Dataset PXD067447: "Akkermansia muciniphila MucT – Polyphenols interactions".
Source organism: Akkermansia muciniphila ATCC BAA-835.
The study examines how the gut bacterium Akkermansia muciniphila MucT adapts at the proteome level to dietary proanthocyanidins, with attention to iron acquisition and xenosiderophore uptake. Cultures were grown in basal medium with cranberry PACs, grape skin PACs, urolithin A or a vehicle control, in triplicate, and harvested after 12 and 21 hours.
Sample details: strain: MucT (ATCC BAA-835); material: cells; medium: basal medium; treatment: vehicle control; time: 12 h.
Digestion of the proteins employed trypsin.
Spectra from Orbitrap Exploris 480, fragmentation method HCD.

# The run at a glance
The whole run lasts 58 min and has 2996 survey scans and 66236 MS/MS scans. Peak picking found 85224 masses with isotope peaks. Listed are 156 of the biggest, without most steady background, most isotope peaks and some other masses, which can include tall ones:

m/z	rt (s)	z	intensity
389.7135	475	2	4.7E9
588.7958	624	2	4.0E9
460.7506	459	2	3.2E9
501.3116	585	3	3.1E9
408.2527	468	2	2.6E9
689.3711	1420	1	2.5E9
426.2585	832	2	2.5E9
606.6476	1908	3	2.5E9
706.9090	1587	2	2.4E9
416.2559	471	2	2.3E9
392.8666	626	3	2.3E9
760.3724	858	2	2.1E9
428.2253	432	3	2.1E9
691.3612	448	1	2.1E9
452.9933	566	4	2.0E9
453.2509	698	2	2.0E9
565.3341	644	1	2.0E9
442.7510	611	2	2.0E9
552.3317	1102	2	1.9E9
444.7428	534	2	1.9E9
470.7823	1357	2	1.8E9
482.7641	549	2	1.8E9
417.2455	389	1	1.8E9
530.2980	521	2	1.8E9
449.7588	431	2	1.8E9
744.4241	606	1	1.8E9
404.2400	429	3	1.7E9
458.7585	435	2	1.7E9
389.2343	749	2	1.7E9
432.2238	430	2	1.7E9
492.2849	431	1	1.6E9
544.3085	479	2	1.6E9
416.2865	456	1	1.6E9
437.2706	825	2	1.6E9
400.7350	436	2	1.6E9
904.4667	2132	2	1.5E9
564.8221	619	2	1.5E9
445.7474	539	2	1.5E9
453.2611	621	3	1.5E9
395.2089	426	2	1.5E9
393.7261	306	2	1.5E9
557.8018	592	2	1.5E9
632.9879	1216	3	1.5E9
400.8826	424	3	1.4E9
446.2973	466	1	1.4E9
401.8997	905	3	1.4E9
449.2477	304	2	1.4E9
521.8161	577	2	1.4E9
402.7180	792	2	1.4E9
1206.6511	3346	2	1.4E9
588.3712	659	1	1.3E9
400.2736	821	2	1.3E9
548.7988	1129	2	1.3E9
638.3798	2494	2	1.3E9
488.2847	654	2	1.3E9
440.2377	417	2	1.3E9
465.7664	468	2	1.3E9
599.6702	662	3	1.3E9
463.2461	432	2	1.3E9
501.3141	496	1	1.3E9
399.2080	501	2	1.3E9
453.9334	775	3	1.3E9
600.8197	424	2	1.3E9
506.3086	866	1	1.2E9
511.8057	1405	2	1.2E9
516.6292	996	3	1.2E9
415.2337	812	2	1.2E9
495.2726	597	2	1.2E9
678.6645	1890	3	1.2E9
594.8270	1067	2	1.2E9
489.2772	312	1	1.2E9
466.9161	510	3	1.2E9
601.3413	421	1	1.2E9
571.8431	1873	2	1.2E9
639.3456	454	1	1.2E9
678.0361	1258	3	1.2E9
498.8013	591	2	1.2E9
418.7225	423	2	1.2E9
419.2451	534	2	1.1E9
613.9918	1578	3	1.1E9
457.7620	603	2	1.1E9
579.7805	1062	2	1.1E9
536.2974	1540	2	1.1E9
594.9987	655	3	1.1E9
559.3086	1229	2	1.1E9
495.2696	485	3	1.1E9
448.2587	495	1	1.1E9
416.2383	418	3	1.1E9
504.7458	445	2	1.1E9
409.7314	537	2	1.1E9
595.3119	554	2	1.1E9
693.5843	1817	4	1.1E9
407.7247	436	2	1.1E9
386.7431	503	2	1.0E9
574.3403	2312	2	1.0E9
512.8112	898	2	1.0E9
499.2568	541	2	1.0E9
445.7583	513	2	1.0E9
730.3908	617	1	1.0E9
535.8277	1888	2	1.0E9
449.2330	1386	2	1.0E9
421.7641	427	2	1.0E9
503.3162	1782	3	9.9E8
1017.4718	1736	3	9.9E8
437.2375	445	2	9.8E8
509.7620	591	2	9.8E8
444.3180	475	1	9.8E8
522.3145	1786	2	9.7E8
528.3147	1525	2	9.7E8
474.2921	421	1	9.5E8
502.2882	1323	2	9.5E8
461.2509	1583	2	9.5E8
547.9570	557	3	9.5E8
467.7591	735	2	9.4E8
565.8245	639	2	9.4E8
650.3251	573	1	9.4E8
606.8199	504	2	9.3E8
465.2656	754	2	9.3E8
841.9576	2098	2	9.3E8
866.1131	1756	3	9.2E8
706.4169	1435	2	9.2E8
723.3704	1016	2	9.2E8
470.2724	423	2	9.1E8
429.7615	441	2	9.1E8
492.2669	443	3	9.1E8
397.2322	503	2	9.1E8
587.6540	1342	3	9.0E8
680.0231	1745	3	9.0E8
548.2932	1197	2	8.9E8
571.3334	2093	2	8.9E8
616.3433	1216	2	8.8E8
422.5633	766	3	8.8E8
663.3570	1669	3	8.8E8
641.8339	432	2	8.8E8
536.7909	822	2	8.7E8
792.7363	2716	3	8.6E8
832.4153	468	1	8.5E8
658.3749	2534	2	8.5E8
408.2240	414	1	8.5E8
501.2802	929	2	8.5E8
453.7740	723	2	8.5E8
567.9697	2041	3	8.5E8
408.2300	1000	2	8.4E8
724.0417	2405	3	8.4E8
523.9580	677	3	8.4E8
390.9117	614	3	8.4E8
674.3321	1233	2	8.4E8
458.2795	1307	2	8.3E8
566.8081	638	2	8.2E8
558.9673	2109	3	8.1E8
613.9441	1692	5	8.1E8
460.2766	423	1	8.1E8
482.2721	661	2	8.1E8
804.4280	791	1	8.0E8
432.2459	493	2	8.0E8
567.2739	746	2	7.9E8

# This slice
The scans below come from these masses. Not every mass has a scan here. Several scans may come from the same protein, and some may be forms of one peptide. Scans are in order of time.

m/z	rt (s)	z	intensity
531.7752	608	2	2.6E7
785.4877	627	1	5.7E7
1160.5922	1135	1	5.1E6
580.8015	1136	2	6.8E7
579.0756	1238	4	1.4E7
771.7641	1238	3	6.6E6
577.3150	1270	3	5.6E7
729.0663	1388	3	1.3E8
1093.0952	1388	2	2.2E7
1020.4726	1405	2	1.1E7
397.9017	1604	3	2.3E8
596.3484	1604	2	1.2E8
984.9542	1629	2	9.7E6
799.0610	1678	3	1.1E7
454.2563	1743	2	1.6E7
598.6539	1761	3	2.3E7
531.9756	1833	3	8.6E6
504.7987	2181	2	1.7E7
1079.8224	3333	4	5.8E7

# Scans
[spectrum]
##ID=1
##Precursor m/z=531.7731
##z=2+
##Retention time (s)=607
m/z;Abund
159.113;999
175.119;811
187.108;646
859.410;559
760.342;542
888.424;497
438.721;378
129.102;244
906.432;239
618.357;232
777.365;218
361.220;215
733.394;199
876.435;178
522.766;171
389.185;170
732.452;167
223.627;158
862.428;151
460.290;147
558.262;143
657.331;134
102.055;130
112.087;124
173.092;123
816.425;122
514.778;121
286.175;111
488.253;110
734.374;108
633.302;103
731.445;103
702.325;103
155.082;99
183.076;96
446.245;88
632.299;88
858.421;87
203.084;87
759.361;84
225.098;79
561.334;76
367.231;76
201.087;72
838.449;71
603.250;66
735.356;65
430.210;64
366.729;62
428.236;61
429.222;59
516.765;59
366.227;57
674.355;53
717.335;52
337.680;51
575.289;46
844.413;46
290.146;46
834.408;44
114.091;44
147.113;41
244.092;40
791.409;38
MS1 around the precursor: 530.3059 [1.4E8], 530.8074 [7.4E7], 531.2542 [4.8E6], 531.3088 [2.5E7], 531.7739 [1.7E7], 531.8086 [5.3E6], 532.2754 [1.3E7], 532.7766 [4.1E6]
ID: SVVCVERDR (confidence 0.99)
Fragment assignments:
* 102.055 = immonium E
* 112.087 = immonium R-NH3
* 159.113 = a2
* 175.119 = y1
* 187.108 = b2
* 203.084 = internal VC
* 286.175 = b3
* 290.146 = y2
* 337.680 = y5(2+)
* 389.185 = b4
* 428.236 = y3-H2O
* 429.222 = y3-NH3
* 430.210 = y7-NH3(2+)
* 438.721 = y7(2+)
* 446.245 = y3
* 488.253 = b5
* 522.766 = parent-H2O(2+)
* 558.262 = y4-NH3
* 575.289 = y4
* 657.331 = y5-NH3
* 674.355 = y5
* 759.361 = y6-H2O
* 760.342 = y6-NH3
* 777.365 = y6
* 858.421 = y7-H2O
* 859.410 = y7-NH3
* 876.435 = y7
* 888.424 = b8

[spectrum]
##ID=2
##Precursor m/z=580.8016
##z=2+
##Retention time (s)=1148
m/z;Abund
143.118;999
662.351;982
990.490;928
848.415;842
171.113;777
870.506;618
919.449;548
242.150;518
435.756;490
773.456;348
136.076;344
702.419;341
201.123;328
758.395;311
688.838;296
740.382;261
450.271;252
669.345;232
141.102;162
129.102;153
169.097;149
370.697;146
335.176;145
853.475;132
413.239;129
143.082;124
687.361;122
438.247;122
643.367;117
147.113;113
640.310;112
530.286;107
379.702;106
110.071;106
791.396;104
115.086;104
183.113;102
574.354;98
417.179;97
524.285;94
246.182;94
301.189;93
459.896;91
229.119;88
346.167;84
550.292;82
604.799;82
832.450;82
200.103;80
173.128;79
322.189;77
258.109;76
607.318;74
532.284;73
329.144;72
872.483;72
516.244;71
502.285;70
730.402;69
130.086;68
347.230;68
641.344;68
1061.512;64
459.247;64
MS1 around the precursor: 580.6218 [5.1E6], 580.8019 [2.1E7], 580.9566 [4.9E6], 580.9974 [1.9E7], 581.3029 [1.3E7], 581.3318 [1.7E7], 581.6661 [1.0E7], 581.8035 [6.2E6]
ID: AVAAGEPDGFVK (confidence 0.99)
Fragment assignments:
* 115.086 = internal AA-CO
* 129.102 = y1-H2O
* 130.086 = y1-NH3
* 143.082 = internal AA
* 143.118 = a2
* 147.113 = y1
* 171.113 = b2
* 200.103 = internal AAG
* 242.150 = b3
* 246.182 = y2
* 258.109 = internal AGE
* 329.144 = internal AAGE
* 417.179 = internal PDGF
* 450.271 = y4
* 516.244 = internal PDGFV
* 662.351 = y6
* 791.396 = y7
* 848.415 = y8
* 919.449 = y9
* 990.490 = y10
Probable second peptide in the scan: EVLAHHAIPAGANLTVK/3 at m/z 581.00, with b2 229.119, y3 347.230, b4 413.239, y5 574.354, b6 687.361, y7 702.419, b7 758.395, y8 773.456, y9 870.506

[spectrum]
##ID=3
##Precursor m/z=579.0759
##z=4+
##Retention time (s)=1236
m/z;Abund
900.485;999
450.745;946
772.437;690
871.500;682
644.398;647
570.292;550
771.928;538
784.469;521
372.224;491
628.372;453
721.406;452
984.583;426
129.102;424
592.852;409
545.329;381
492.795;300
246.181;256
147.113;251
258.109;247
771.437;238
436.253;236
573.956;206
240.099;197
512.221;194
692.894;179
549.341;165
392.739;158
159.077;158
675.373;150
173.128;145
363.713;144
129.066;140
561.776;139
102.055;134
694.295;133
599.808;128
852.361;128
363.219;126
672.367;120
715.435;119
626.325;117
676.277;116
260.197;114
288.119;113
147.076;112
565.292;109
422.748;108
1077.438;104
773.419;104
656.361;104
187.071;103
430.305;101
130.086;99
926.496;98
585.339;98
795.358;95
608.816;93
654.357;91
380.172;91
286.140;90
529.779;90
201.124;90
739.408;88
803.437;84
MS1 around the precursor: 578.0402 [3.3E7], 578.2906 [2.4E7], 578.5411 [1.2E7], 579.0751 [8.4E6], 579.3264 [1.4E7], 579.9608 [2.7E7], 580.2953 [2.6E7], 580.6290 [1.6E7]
ID: KNKVDSVTGEASIISPGRVEVK (confidence 0.99)
Fragment assignments:
* 102.055 = immonium E
* 129.102 = y1-H2O
* 130.086 = y1-NH3
* 147.113 = y1
* 159.077 = internal TG
* 173.128 = internal VT-CO
* 187.071 = internal GE
* 201.124 = internal VT
* 240.099 = internal GEA-H2O
* 246.181 = y2
* 258.109 = internal GEA
* 288.119 = internal TGE
* 392.739 = y7(2+)
* 436.253 = y8(2+)
* 492.795 = y9(2+)
* 529.779 = b10(2+)
* 549.341 = y10(2+)
* 565.292 = b11(2+)
* 585.339 = b5
* 592.852 = y11(2+)
* 599.808 = b12-H2O(2+)
* 608.816 = b12(2+)
* 628.372 = y12(2+)
* 654.357 = b6-H2O
* 672.367 = b6
* 692.894 = y13(2+)
* 721.406 = y14(2+)
* 771.437 = b7
* 771.928 = y15(2+)
* 784.469 = y7
* 871.500 = y8
* 984.583 = y9
Probable second peptide in the scan: KFEDSSTGNGAVDAVIK/3 at m/z 579.96, with y2 260.197, y4 430.305, y5 545.329, y6 644.398, y7 715.435, b7 795.358

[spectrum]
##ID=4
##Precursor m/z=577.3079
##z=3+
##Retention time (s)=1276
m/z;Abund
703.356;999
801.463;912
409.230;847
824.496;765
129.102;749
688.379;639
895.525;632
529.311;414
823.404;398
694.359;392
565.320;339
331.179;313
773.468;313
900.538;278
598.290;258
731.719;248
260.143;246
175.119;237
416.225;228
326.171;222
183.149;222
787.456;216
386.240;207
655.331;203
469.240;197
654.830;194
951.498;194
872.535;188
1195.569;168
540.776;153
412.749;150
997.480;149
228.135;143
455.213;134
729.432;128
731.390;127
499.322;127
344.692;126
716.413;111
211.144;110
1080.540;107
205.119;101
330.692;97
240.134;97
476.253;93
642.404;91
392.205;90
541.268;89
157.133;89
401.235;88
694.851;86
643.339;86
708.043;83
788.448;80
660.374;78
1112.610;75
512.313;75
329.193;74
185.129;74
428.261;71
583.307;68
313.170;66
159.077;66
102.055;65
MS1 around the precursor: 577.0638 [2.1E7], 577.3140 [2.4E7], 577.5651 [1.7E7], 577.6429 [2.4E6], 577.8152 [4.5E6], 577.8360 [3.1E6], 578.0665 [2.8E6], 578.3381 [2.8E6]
ID: NKVDSVTGEASIISPGR (confidence 0.90)
Fragment assignments:
* 102.055 = immonium E
* 175.119 = y1
* 313.170 = b6-H2O(2+)
* 329.193 = y3
* 392.205 = b8-H2O(2+)
* 416.225 = y4
* 529.311 = y5
* 642.404 = y6
* 643.339 = b6
* 694.851 = y14(2+)
* 729.432 = y7
Probable second peptide in the scan: IASRPYIVPLDEKEEGVPHR/4 at m/z 577.06, with b2 185.129, y3 409.230, b4 428.261, y5 565.320, b6 688.379, y6 694.359, b7 801.463, y7 823.404, y8 951.498, y9 1080.540, y10 1195.569

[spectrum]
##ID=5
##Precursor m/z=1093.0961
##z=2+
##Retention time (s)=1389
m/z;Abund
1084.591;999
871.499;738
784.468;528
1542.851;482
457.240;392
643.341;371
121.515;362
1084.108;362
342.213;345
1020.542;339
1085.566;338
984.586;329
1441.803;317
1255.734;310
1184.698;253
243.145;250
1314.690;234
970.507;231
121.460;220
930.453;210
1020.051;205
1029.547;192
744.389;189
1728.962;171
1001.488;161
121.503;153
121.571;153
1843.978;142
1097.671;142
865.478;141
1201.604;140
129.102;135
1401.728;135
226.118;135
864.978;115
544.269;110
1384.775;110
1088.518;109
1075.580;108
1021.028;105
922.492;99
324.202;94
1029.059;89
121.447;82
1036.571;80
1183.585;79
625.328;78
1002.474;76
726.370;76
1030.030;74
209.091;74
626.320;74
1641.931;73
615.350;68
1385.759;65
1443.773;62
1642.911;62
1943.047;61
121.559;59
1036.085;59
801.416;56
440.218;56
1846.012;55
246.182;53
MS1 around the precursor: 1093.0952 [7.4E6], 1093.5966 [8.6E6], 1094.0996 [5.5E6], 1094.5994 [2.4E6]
Compared with scan 3, the neutral mass is about 128.10 Da lighter. Shared peaks include scan 3's y2, y7, y8 and y9. Moved by the same mass: that scan's b5 to 457.240 (b4 here), b6 to 544.269 (b5 here), b7 to 643.341 (b6 here).
ID: NKVDSVTGEASIISPGRVEVK (confidence 0.99)
Fragment assignments:
* 129.102 = y1-H2O
* 226.118 = b2-NH3
* 243.145 = b2
* 246.182 = y2
* 324.202 = b3-H2O
* 342.213 = b3
* 440.218 = b4-NH3
* 457.240 = b4
* 544.269 = b5
* 615.350 = a6
* 625.328 = b6-H2O
* 626.320 = b6-NH3
* 643.341 = b6
* 726.370 = b7-H2O
* 744.389 = b7
* 784.468 = y7
* 801.416 = b8
* 864.978 = y17(2+)
* 865.478 = y17(2+) iso1
* 871.499 = y8
* 922.492 = y18(2+)
* 930.453 = b9
* 970.507 = b19(2+)
* 984.586 = y9
* 1001.488 = b10
* 1020.051 = b20(2+)
* 1036.085 = y20(2+)
* 1084.591 = parent-NH3(2+)
* 1088.518 = b11
* 1097.671 = y10
* 1183.585 = b12-H2O
* 1184.698 = y11
* 1201.604 = b12
* 1255.734 = y12
* 1314.690 = b13
* 1384.775 = y13
* 1401.728 = b14
* 1441.803 = y14
* 1542.851 = y15
* 1641.931 = y16
* 1728.962 = y17
* 1843.978 = y18
* 1943.047 = y19

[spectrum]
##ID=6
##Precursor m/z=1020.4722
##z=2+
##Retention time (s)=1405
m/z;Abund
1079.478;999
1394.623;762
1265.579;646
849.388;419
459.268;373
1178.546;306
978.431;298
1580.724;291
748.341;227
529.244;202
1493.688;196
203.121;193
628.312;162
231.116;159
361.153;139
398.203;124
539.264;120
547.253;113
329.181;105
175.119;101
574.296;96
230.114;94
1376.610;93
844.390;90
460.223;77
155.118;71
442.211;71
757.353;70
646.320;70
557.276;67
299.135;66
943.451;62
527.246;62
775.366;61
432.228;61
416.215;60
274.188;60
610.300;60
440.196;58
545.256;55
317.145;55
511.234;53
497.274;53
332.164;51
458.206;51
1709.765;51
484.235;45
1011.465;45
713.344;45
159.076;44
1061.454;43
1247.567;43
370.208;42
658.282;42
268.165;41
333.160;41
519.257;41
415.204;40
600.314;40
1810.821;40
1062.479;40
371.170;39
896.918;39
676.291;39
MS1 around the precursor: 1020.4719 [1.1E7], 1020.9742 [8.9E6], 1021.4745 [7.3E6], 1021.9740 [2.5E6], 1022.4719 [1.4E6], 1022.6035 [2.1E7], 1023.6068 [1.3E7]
ID: VMTGASVESVTETC(+71.04)DGQVR (confidence 0.90)
Fragment assignments:
* 159.076 = internal TG
* 175.119 = y1
* 203.121 = a2
* 230.114 = internal TGA
* 231.116 = b2
* 274.188 = y2
* 317.145 = internal TGAS
* 332.164 = b3
* 361.153 = internal MTGA
* 432.228 = a5
* 442.211 = b5-H2O
* 459.268 = y4
* 460.223 = b5
* 519.257 = a6
* 529.244 = b6-H2O
* 547.253 = b6
* 574.296 = y5
* 628.312 = b7-H2O
* 646.320 = b7
* 748.341 = y6
* 757.353 = b8-H2O
* 775.366 = b8
* 844.390 = b9-H2O
* 849.388 = y7
* 943.451 = b10-H2O
* 978.431 = y8
* 1011.465 = parent-H2O(2+)
* 1079.478 = y9
* 1178.546 = y10
* 1247.567 = y11-H2O
* 1265.579 = y11
* 1376.610 = y12-H2O
* 1394.623 = y12
* 1493.688 = y13
* 1580.724 = y14

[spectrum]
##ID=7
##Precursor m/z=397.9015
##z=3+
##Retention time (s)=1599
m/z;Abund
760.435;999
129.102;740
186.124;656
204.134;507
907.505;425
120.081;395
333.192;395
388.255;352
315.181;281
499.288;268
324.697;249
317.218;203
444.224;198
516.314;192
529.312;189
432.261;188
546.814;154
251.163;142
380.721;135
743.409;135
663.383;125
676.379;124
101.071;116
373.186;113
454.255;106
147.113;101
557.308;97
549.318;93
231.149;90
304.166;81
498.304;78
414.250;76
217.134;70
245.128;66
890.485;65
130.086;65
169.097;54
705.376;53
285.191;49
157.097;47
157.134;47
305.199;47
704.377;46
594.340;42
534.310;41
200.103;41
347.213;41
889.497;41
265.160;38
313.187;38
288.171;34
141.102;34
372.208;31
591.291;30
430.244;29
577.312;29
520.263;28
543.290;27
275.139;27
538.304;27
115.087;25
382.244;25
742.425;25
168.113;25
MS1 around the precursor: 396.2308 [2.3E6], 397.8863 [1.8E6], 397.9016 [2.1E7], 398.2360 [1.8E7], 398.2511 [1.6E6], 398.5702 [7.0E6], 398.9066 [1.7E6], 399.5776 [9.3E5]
ID: VGKFPFQAIGK (confidence 0.99)
Fragment assignments:
* 101.071 = immonium Q
* 120.081 = immonium F
* 129.102 = a2
* 130.086 = y1-NH3
* 147.113 = y1
* 157.097 = b2
* 186.124 = y2-H2O
* 200.103 = internal QA
* 204.134 = y2
* 217.134 = internal FP-CO
* 245.128 = internal FP
* 265.160 = b5(2+)
* 285.191 = b3
* 313.187 = internal QAI
* 317.218 = y3
* 333.192 = internal GKF
* 372.208 = y7-NH3(2+)
* 373.186 = internal PFQ
* 380.721 = y7(2+)
* 388.255 = y4
* 414.250 = b4-H2O
* 430.244 = internal GKFP
* 432.261 = b4
* 444.224 = internal PFQA
* 454.255 = y8(2+)
* 499.288 = y5-NH3
* 516.314 = y5
* 529.312 = b5
* 538.304 = y10-NH3(2+)
* 546.814 = y10(2+)
* 557.308 = internal PFQAI
* 663.383 = y6
* 676.379 = b6
* 743.409 = y7-NH3
* 760.435 = y7
* 890.485 = y8-NH3
* 907.505 = y8

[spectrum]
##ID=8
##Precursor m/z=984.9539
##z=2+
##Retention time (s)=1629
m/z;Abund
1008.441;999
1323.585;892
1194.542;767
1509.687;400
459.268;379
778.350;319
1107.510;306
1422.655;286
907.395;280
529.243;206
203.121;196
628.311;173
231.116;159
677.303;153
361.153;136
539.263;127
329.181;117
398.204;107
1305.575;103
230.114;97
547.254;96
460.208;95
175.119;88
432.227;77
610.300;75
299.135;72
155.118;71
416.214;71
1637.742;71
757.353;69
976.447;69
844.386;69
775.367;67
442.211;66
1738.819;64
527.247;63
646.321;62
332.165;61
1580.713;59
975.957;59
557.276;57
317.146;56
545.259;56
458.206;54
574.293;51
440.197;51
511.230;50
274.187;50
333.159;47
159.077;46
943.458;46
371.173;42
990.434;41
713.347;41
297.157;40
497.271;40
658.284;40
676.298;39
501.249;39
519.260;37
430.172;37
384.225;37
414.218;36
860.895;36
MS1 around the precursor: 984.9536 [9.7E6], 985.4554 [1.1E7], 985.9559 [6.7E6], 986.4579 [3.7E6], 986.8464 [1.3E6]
Relative to scan 6, this peptide measures about 71.04 Da lighter. Recurring here: that scan's b3, b6, b7, b8, y1, y2, y4 and y5. Moved by the same mass: that scan's y6 to 677.303, y7 to 778.350, y8 to 907.395, y9 to 1008.441, y10 to 1107.510.
ID: VMTGASVESVTETCDGQVR (confidence 0.99)
Fragment assignments:
* 159.077 = internal TG
* 175.119 = y1
* 203.121 = a2
* 230.114 = internal TGA
* 231.116 = b2
* 274.187 = y2
* 317.146 = internal TGAS
* 332.165 = b3
* 361.153 = internal MTGA
* 371.173 = b4-H2O
* 442.211 = b5-H2O
* 459.268 = y4
* 519.260 = a6
* 529.243 = b6-H2O
* 545.259 = y10-H2O(2+)
* 547.254 = b6
* 574.293 = y5
* 628.311 = b7-H2O
* 646.321 = b7
* 677.303 = y6
* 757.353 = b8-H2O
* 775.367 = b8
* 778.350 = y7
* 844.386 = b9-H2O
* 860.895 = y17-H2O(2+)
* 907.395 = y8
* 943.458 = b10-H2O
* 975.957 = parent-H2O(2+)
* 976.447 = parent-NH3(2+)
* 990.434 = y9-H2O
* 1008.441 = y9
* 1107.510 = y10
* 1194.542 = y11
* 1305.575 = y12-H2O
* 1323.585 = y12
* 1422.655 = y13
* 1509.687 = y14
* 1580.713 = y15
* 1637.742 = y16

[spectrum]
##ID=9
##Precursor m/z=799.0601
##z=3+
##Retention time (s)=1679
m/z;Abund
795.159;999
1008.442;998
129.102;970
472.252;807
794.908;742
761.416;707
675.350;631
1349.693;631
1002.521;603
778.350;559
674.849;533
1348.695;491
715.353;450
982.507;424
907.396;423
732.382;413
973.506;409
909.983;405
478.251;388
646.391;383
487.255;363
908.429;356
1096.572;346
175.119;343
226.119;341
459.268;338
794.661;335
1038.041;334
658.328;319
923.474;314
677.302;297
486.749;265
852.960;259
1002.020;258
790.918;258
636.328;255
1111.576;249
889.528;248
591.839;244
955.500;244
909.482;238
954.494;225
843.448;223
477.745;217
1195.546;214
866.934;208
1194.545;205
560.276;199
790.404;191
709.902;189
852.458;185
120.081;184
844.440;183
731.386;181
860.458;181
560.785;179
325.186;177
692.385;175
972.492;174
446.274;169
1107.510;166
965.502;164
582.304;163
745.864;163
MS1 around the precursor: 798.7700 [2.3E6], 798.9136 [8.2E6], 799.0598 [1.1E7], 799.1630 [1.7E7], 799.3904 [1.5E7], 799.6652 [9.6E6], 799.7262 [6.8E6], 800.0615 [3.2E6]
Compared with scan 8, the neutral mass is about 426.27 Da heavier. The peaks in common include scan 8's y1, y4, y6, y7, y8, y9, y10 and y11. Shifted by that mass: scan 8's b6 to 973.506 (b10 here).
ID: QGIKVMTGASVESVTETCDGQVR (confidence 0.90)
Fragment assignments:
* 175.119 = y1
* 459.268 = y4
* 478.251 = b10-H2O(2+)
* 487.255 = b10(2+)
* 636.328 = b13-NH3(2+)
* 677.302 = y6
* 778.350 = y7
* 907.396 = y8
* 955.500 = b10-H2O
* 973.506 = b10
* 1008.442 = y9
* 1107.510 = y10
* 1194.545 = y11
* 1195.546 = y11 iso1

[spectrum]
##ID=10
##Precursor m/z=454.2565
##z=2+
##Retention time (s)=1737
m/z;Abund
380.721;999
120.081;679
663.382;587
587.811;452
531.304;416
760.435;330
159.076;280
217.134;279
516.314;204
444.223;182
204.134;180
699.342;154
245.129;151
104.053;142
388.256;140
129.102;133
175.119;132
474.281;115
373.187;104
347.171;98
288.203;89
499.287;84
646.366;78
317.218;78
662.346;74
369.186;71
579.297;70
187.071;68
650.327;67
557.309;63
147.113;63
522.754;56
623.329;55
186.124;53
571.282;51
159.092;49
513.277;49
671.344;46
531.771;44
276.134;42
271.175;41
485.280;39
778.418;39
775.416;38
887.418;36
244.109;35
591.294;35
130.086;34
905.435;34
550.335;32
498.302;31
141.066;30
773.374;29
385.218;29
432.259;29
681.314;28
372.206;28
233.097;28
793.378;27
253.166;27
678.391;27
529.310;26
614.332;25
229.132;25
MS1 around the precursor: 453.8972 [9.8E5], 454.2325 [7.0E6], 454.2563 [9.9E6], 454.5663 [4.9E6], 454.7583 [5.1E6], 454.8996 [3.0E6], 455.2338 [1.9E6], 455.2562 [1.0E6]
Relative to scan 7, this peptide measures about 284.18 Da lighter. The peaks in common include scan 7's y1, y2, y3, y4, y5, y6, y7 and y7(2+). Shifted by that mass: that scan's b5 to 245.129 (b2 here).
ID: FPFQAIGK (confidence 0.99)
Fragment assignments:
* 120.081 = immonium F
* 129.102 = y1-H2O
* 130.086 = y1-NH3
* 147.113 = y1
* 186.124 = y2-H2O
* 204.134 = y2
* 217.134 = a2
* 245.129 = b2
* 276.134 = internal FQ
* 317.218 = y3
* 347.171 = internal FQA
* 372.206 = y7-NH3(2+)
* 373.187 = internal PFQ
* 380.721 = y7(2+)
* 388.256 = y4
* 444.223 = internal PFQA
* 499.287 = y5-NH3
* 516.314 = y5
* 557.309 = internal PFQAI
* 591.294 = b5
* 614.332 = internal PFQAIG
* 663.382 = y6
* 760.435 = y7
Probable second peptide in the scan: DALRDQMGWIR/3 at m/z 454.23, with y1 175.119, b2 187.071, y2 288.203, y3 474.281, y4 531.304, b5 571.282, y5 662.346, b6 699.342, y7 905.435

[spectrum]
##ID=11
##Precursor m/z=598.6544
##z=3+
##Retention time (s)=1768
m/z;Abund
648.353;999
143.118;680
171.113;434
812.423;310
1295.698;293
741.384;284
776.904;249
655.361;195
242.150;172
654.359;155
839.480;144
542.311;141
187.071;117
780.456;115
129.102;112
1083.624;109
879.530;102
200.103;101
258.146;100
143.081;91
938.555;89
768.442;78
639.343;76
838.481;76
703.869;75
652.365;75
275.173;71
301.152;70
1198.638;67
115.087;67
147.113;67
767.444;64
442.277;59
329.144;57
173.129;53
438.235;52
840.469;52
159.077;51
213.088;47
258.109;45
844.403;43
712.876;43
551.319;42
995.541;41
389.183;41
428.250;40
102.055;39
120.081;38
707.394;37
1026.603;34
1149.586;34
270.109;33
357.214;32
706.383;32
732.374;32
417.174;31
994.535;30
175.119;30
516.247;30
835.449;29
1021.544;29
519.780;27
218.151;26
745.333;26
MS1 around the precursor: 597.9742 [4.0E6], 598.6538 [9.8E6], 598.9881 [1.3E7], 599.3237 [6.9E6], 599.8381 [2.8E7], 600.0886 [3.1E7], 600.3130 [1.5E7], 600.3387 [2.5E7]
Relative to scan 2, this peptide measures about 633.35 Da heavier. The peaks in common include scan 2's b2, b3 and y1. Moved by the same mass: scan 2's y2 to 879.530 (y8 here), y4 to 1083.624 (y10 here), y6 to 1295.698 (y12 here).
ID: AVAAGEPDGFVKTLYGAK (confidence 0.99)
Fragment assignments:
* 102.055 = immonium E
* 115.087 = internal AA-CO
* 120.081 = immonium F
* 129.102 = y1-H2O
* 143.081 = internal AA
* 143.118 = a2
* 147.113 = y1
* 159.077 = internal GE-CO
* 171.113 = b2
* 187.071 = internal GE
* 200.103 = internal AAG
* 213.088 = internal PD
* 218.151 = y2
* 242.150 = b3
* 258.109 = internal AGE
* 258.146 = y3-NH3
* 270.109 = internal PDG
* 275.173 = y3
* 329.144 = internal AAGE
* 417.174 = internal PDGF
* 438.235 = y4
* 516.247 = internal PDGFV
* 542.311 = y10(2+)
* 551.319 = y5
* 639.343 = y12-H2O(2+)
* 648.353 = y12(2+)
* 652.365 = y6
* 703.869 = y13-H2O(2+)
* 712.876 = y13(2+)
* 732.374 = y14-H2O(2+)
* 741.384 = y14(2+)
* 776.904 = y15(2+)
* 780.456 = y7
* 812.423 = y16(2+)
* 879.530 = y8
* 1026.603 = y9
* 1083.624 = y10
* 1198.638 = y11
* 1295.698 = y12

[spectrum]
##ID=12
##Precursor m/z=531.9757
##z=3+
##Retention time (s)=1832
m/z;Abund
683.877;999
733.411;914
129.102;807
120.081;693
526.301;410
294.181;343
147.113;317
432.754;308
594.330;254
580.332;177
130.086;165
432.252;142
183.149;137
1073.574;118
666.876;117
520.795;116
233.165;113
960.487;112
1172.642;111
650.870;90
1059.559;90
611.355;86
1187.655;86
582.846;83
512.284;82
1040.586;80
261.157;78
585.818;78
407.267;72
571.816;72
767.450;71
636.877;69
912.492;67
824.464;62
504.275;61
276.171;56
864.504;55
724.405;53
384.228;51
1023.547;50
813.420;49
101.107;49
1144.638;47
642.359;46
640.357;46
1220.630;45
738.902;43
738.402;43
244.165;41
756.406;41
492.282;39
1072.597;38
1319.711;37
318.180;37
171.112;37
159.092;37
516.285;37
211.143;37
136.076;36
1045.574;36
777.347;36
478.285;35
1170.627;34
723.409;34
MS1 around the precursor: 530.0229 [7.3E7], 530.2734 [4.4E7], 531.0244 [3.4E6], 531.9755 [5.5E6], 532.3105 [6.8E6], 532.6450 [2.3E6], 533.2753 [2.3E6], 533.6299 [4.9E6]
ID: KVSDRLAGGVGFLFK (confidence 0.99)
Fragment assignments:
* 101.107 = a1
* 120.081 = immonium F
* 129.102 = y1-H2O
* 130.086 = y1-NH3
* 147.113 = y1
* 211.143 = b2-NH3
* 276.171 = y2-H2O
* 294.181 = y2
* 318.180 = internal GFL
* 384.228 = y7(2+)
* 407.267 = y3
* 492.282 = b10(2+)
* 512.284 = b11-NH3(2+)
* 520.795 = b11(2+)
* 526.301 = parent-NH3(3+)
* 582.846 = y11(2+)
* 585.818 = b12-NH3(2+)
* 594.330 = b12(2+)
* 611.355 = y5
* 640.357 = y12(2+)
* 642.359 = b13-NH3(2+)
* 650.870 = b13(2+)
* 683.877 = y13(2+)
* 724.405 = b14(2+)
* 733.411 = y14(2+)
* 767.450 = y7
* 824.464 = y8
* 1023.547 = b11-NH3
* 1040.586 = b11
* 1170.627 = b12-NH3
* 1187.655 = b12

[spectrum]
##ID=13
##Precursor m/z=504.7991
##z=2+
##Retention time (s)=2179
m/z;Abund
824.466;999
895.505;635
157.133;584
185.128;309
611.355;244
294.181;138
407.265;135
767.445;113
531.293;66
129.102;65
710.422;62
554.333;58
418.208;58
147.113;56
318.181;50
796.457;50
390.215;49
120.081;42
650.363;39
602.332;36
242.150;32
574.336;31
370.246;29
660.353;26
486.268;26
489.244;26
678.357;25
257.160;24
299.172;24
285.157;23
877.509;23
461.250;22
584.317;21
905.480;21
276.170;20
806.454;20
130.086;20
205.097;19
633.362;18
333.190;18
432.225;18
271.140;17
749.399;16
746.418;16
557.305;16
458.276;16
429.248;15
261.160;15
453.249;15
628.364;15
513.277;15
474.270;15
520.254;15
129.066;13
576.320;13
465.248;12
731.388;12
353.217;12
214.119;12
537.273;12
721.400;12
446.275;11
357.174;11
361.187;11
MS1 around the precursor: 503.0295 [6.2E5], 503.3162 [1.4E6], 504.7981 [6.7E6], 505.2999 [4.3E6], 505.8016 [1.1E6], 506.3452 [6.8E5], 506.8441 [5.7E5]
Relative to scan 12, this peptide measures about 585.32 Da lighter. Shared peaks include scan 12's y1, y2, y3, y5, y7 and y8. Moved by the same mass: scan 12's b12 to 602.332 (b7 here).
ID: LAGGVGFLFK (confidence 0.99)
Fragment assignments:
* 120.081 = immonium F
* 129.066 = internal AG
* 129.102 = y1-H2O
* 130.086 = y1-NH3
* 147.113 = y1
* 157.133 = a2
* 185.128 = b2
* 205.097 = internal GF
* 214.119 = internal GGV
* 242.150 = b3
* 261.160 = internal FL
* 271.140 = internal GGVG
* 276.170 = y2-H2O
* 285.157 = internal AGGV
* 294.181 = y2
* 299.172 = b4
* 318.181 = internal GFL
* 361.187 = internal GVGF
* 407.265 = y3
* 465.248 = internal GFLF
* 554.333 = y4
* 574.336 = a7
* 584.317 = b7-H2O
* 602.332 = b7
* 611.355 = y5
* 710.422 = y6
* 767.445 = y7
* 824.466 = y8
* 895.505 = y9

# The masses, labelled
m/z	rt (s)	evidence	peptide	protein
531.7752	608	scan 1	SVVCVERDR	Dihydrolipoyl dehydrogenase (B2UM63)
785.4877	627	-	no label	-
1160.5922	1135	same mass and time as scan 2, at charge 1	AVAAGEPDGFVK	Dihydrolipoyl dehydrogenase (B2UM63)
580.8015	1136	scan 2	AVAAGEPDGFVK	Dihydrolipoyl dehydrogenase (B2UM63)
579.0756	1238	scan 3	KNKVDSVTGEASIISPGRVEVK	Dihydrolipoyl dehydrogenase (B2UM63)
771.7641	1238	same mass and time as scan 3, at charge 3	KNKVDSVTGEASIISPGRVEVK	Dihydrolipoyl dehydrogenase (B2UM63)
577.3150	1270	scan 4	NKVDSVTGEASIISPGR	Dihydrolipoyl dehydrogenase (B2UM63)
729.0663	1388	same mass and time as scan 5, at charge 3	NKVDSVTGEASIISPGRVEVK	Dihydrolipoyl dehydrogenase (B2UM63)
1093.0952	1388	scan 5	NKVDSVTGEASIISPGRVEVK	Dihydrolipoyl dehydrogenase (B2UM63)
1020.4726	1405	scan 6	VMTGASVESVTETC(+71.04)DGQVR	Dihydrolipoyl dehydrogenase (B2UM63)
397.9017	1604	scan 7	VGKFPFQAIGK	Dihydrolipoyl dehydrogenase (B2UM63)
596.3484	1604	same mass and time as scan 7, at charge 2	VGKFPFQAIGK	Dihydrolipoyl dehydrogenase (B2UM63)
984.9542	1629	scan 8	VMTGASVESVTETCDGQVR	Dihydrolipoyl dehydrogenase (B2UM63)
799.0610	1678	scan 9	QGIKVMTGASVESVTETCDGQVR	Dihydrolipoyl dehydrogenase (B2UM63)
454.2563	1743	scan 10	FPFQAIGK	Dihydrolipoyl dehydrogenase (B2UM63)
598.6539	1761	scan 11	AVAAGEPDGFVKTLYGAK	Dihydrolipoyl dehydrogenase (B2UM63)
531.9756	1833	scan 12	KVSDRLAGGVGFLFK	Dihydrolipoyl dehydrogenase (B2UM63)
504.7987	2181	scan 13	LAGGVGFLFK	Dihydrolipoyl dehydrogenase (B2UM63)
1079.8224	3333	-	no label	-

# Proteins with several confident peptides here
- Scans 1, 2, 3, 4, 5, 6, 7, 8, 9, 10, 11, 12 and 13: 12 peptides of Dihydrolipoyl dehydrogenase (Amuc_1689, B2UM63). These scans cover residues 27-35, 88-124, 226-248 and 372-400 of its 462 residues.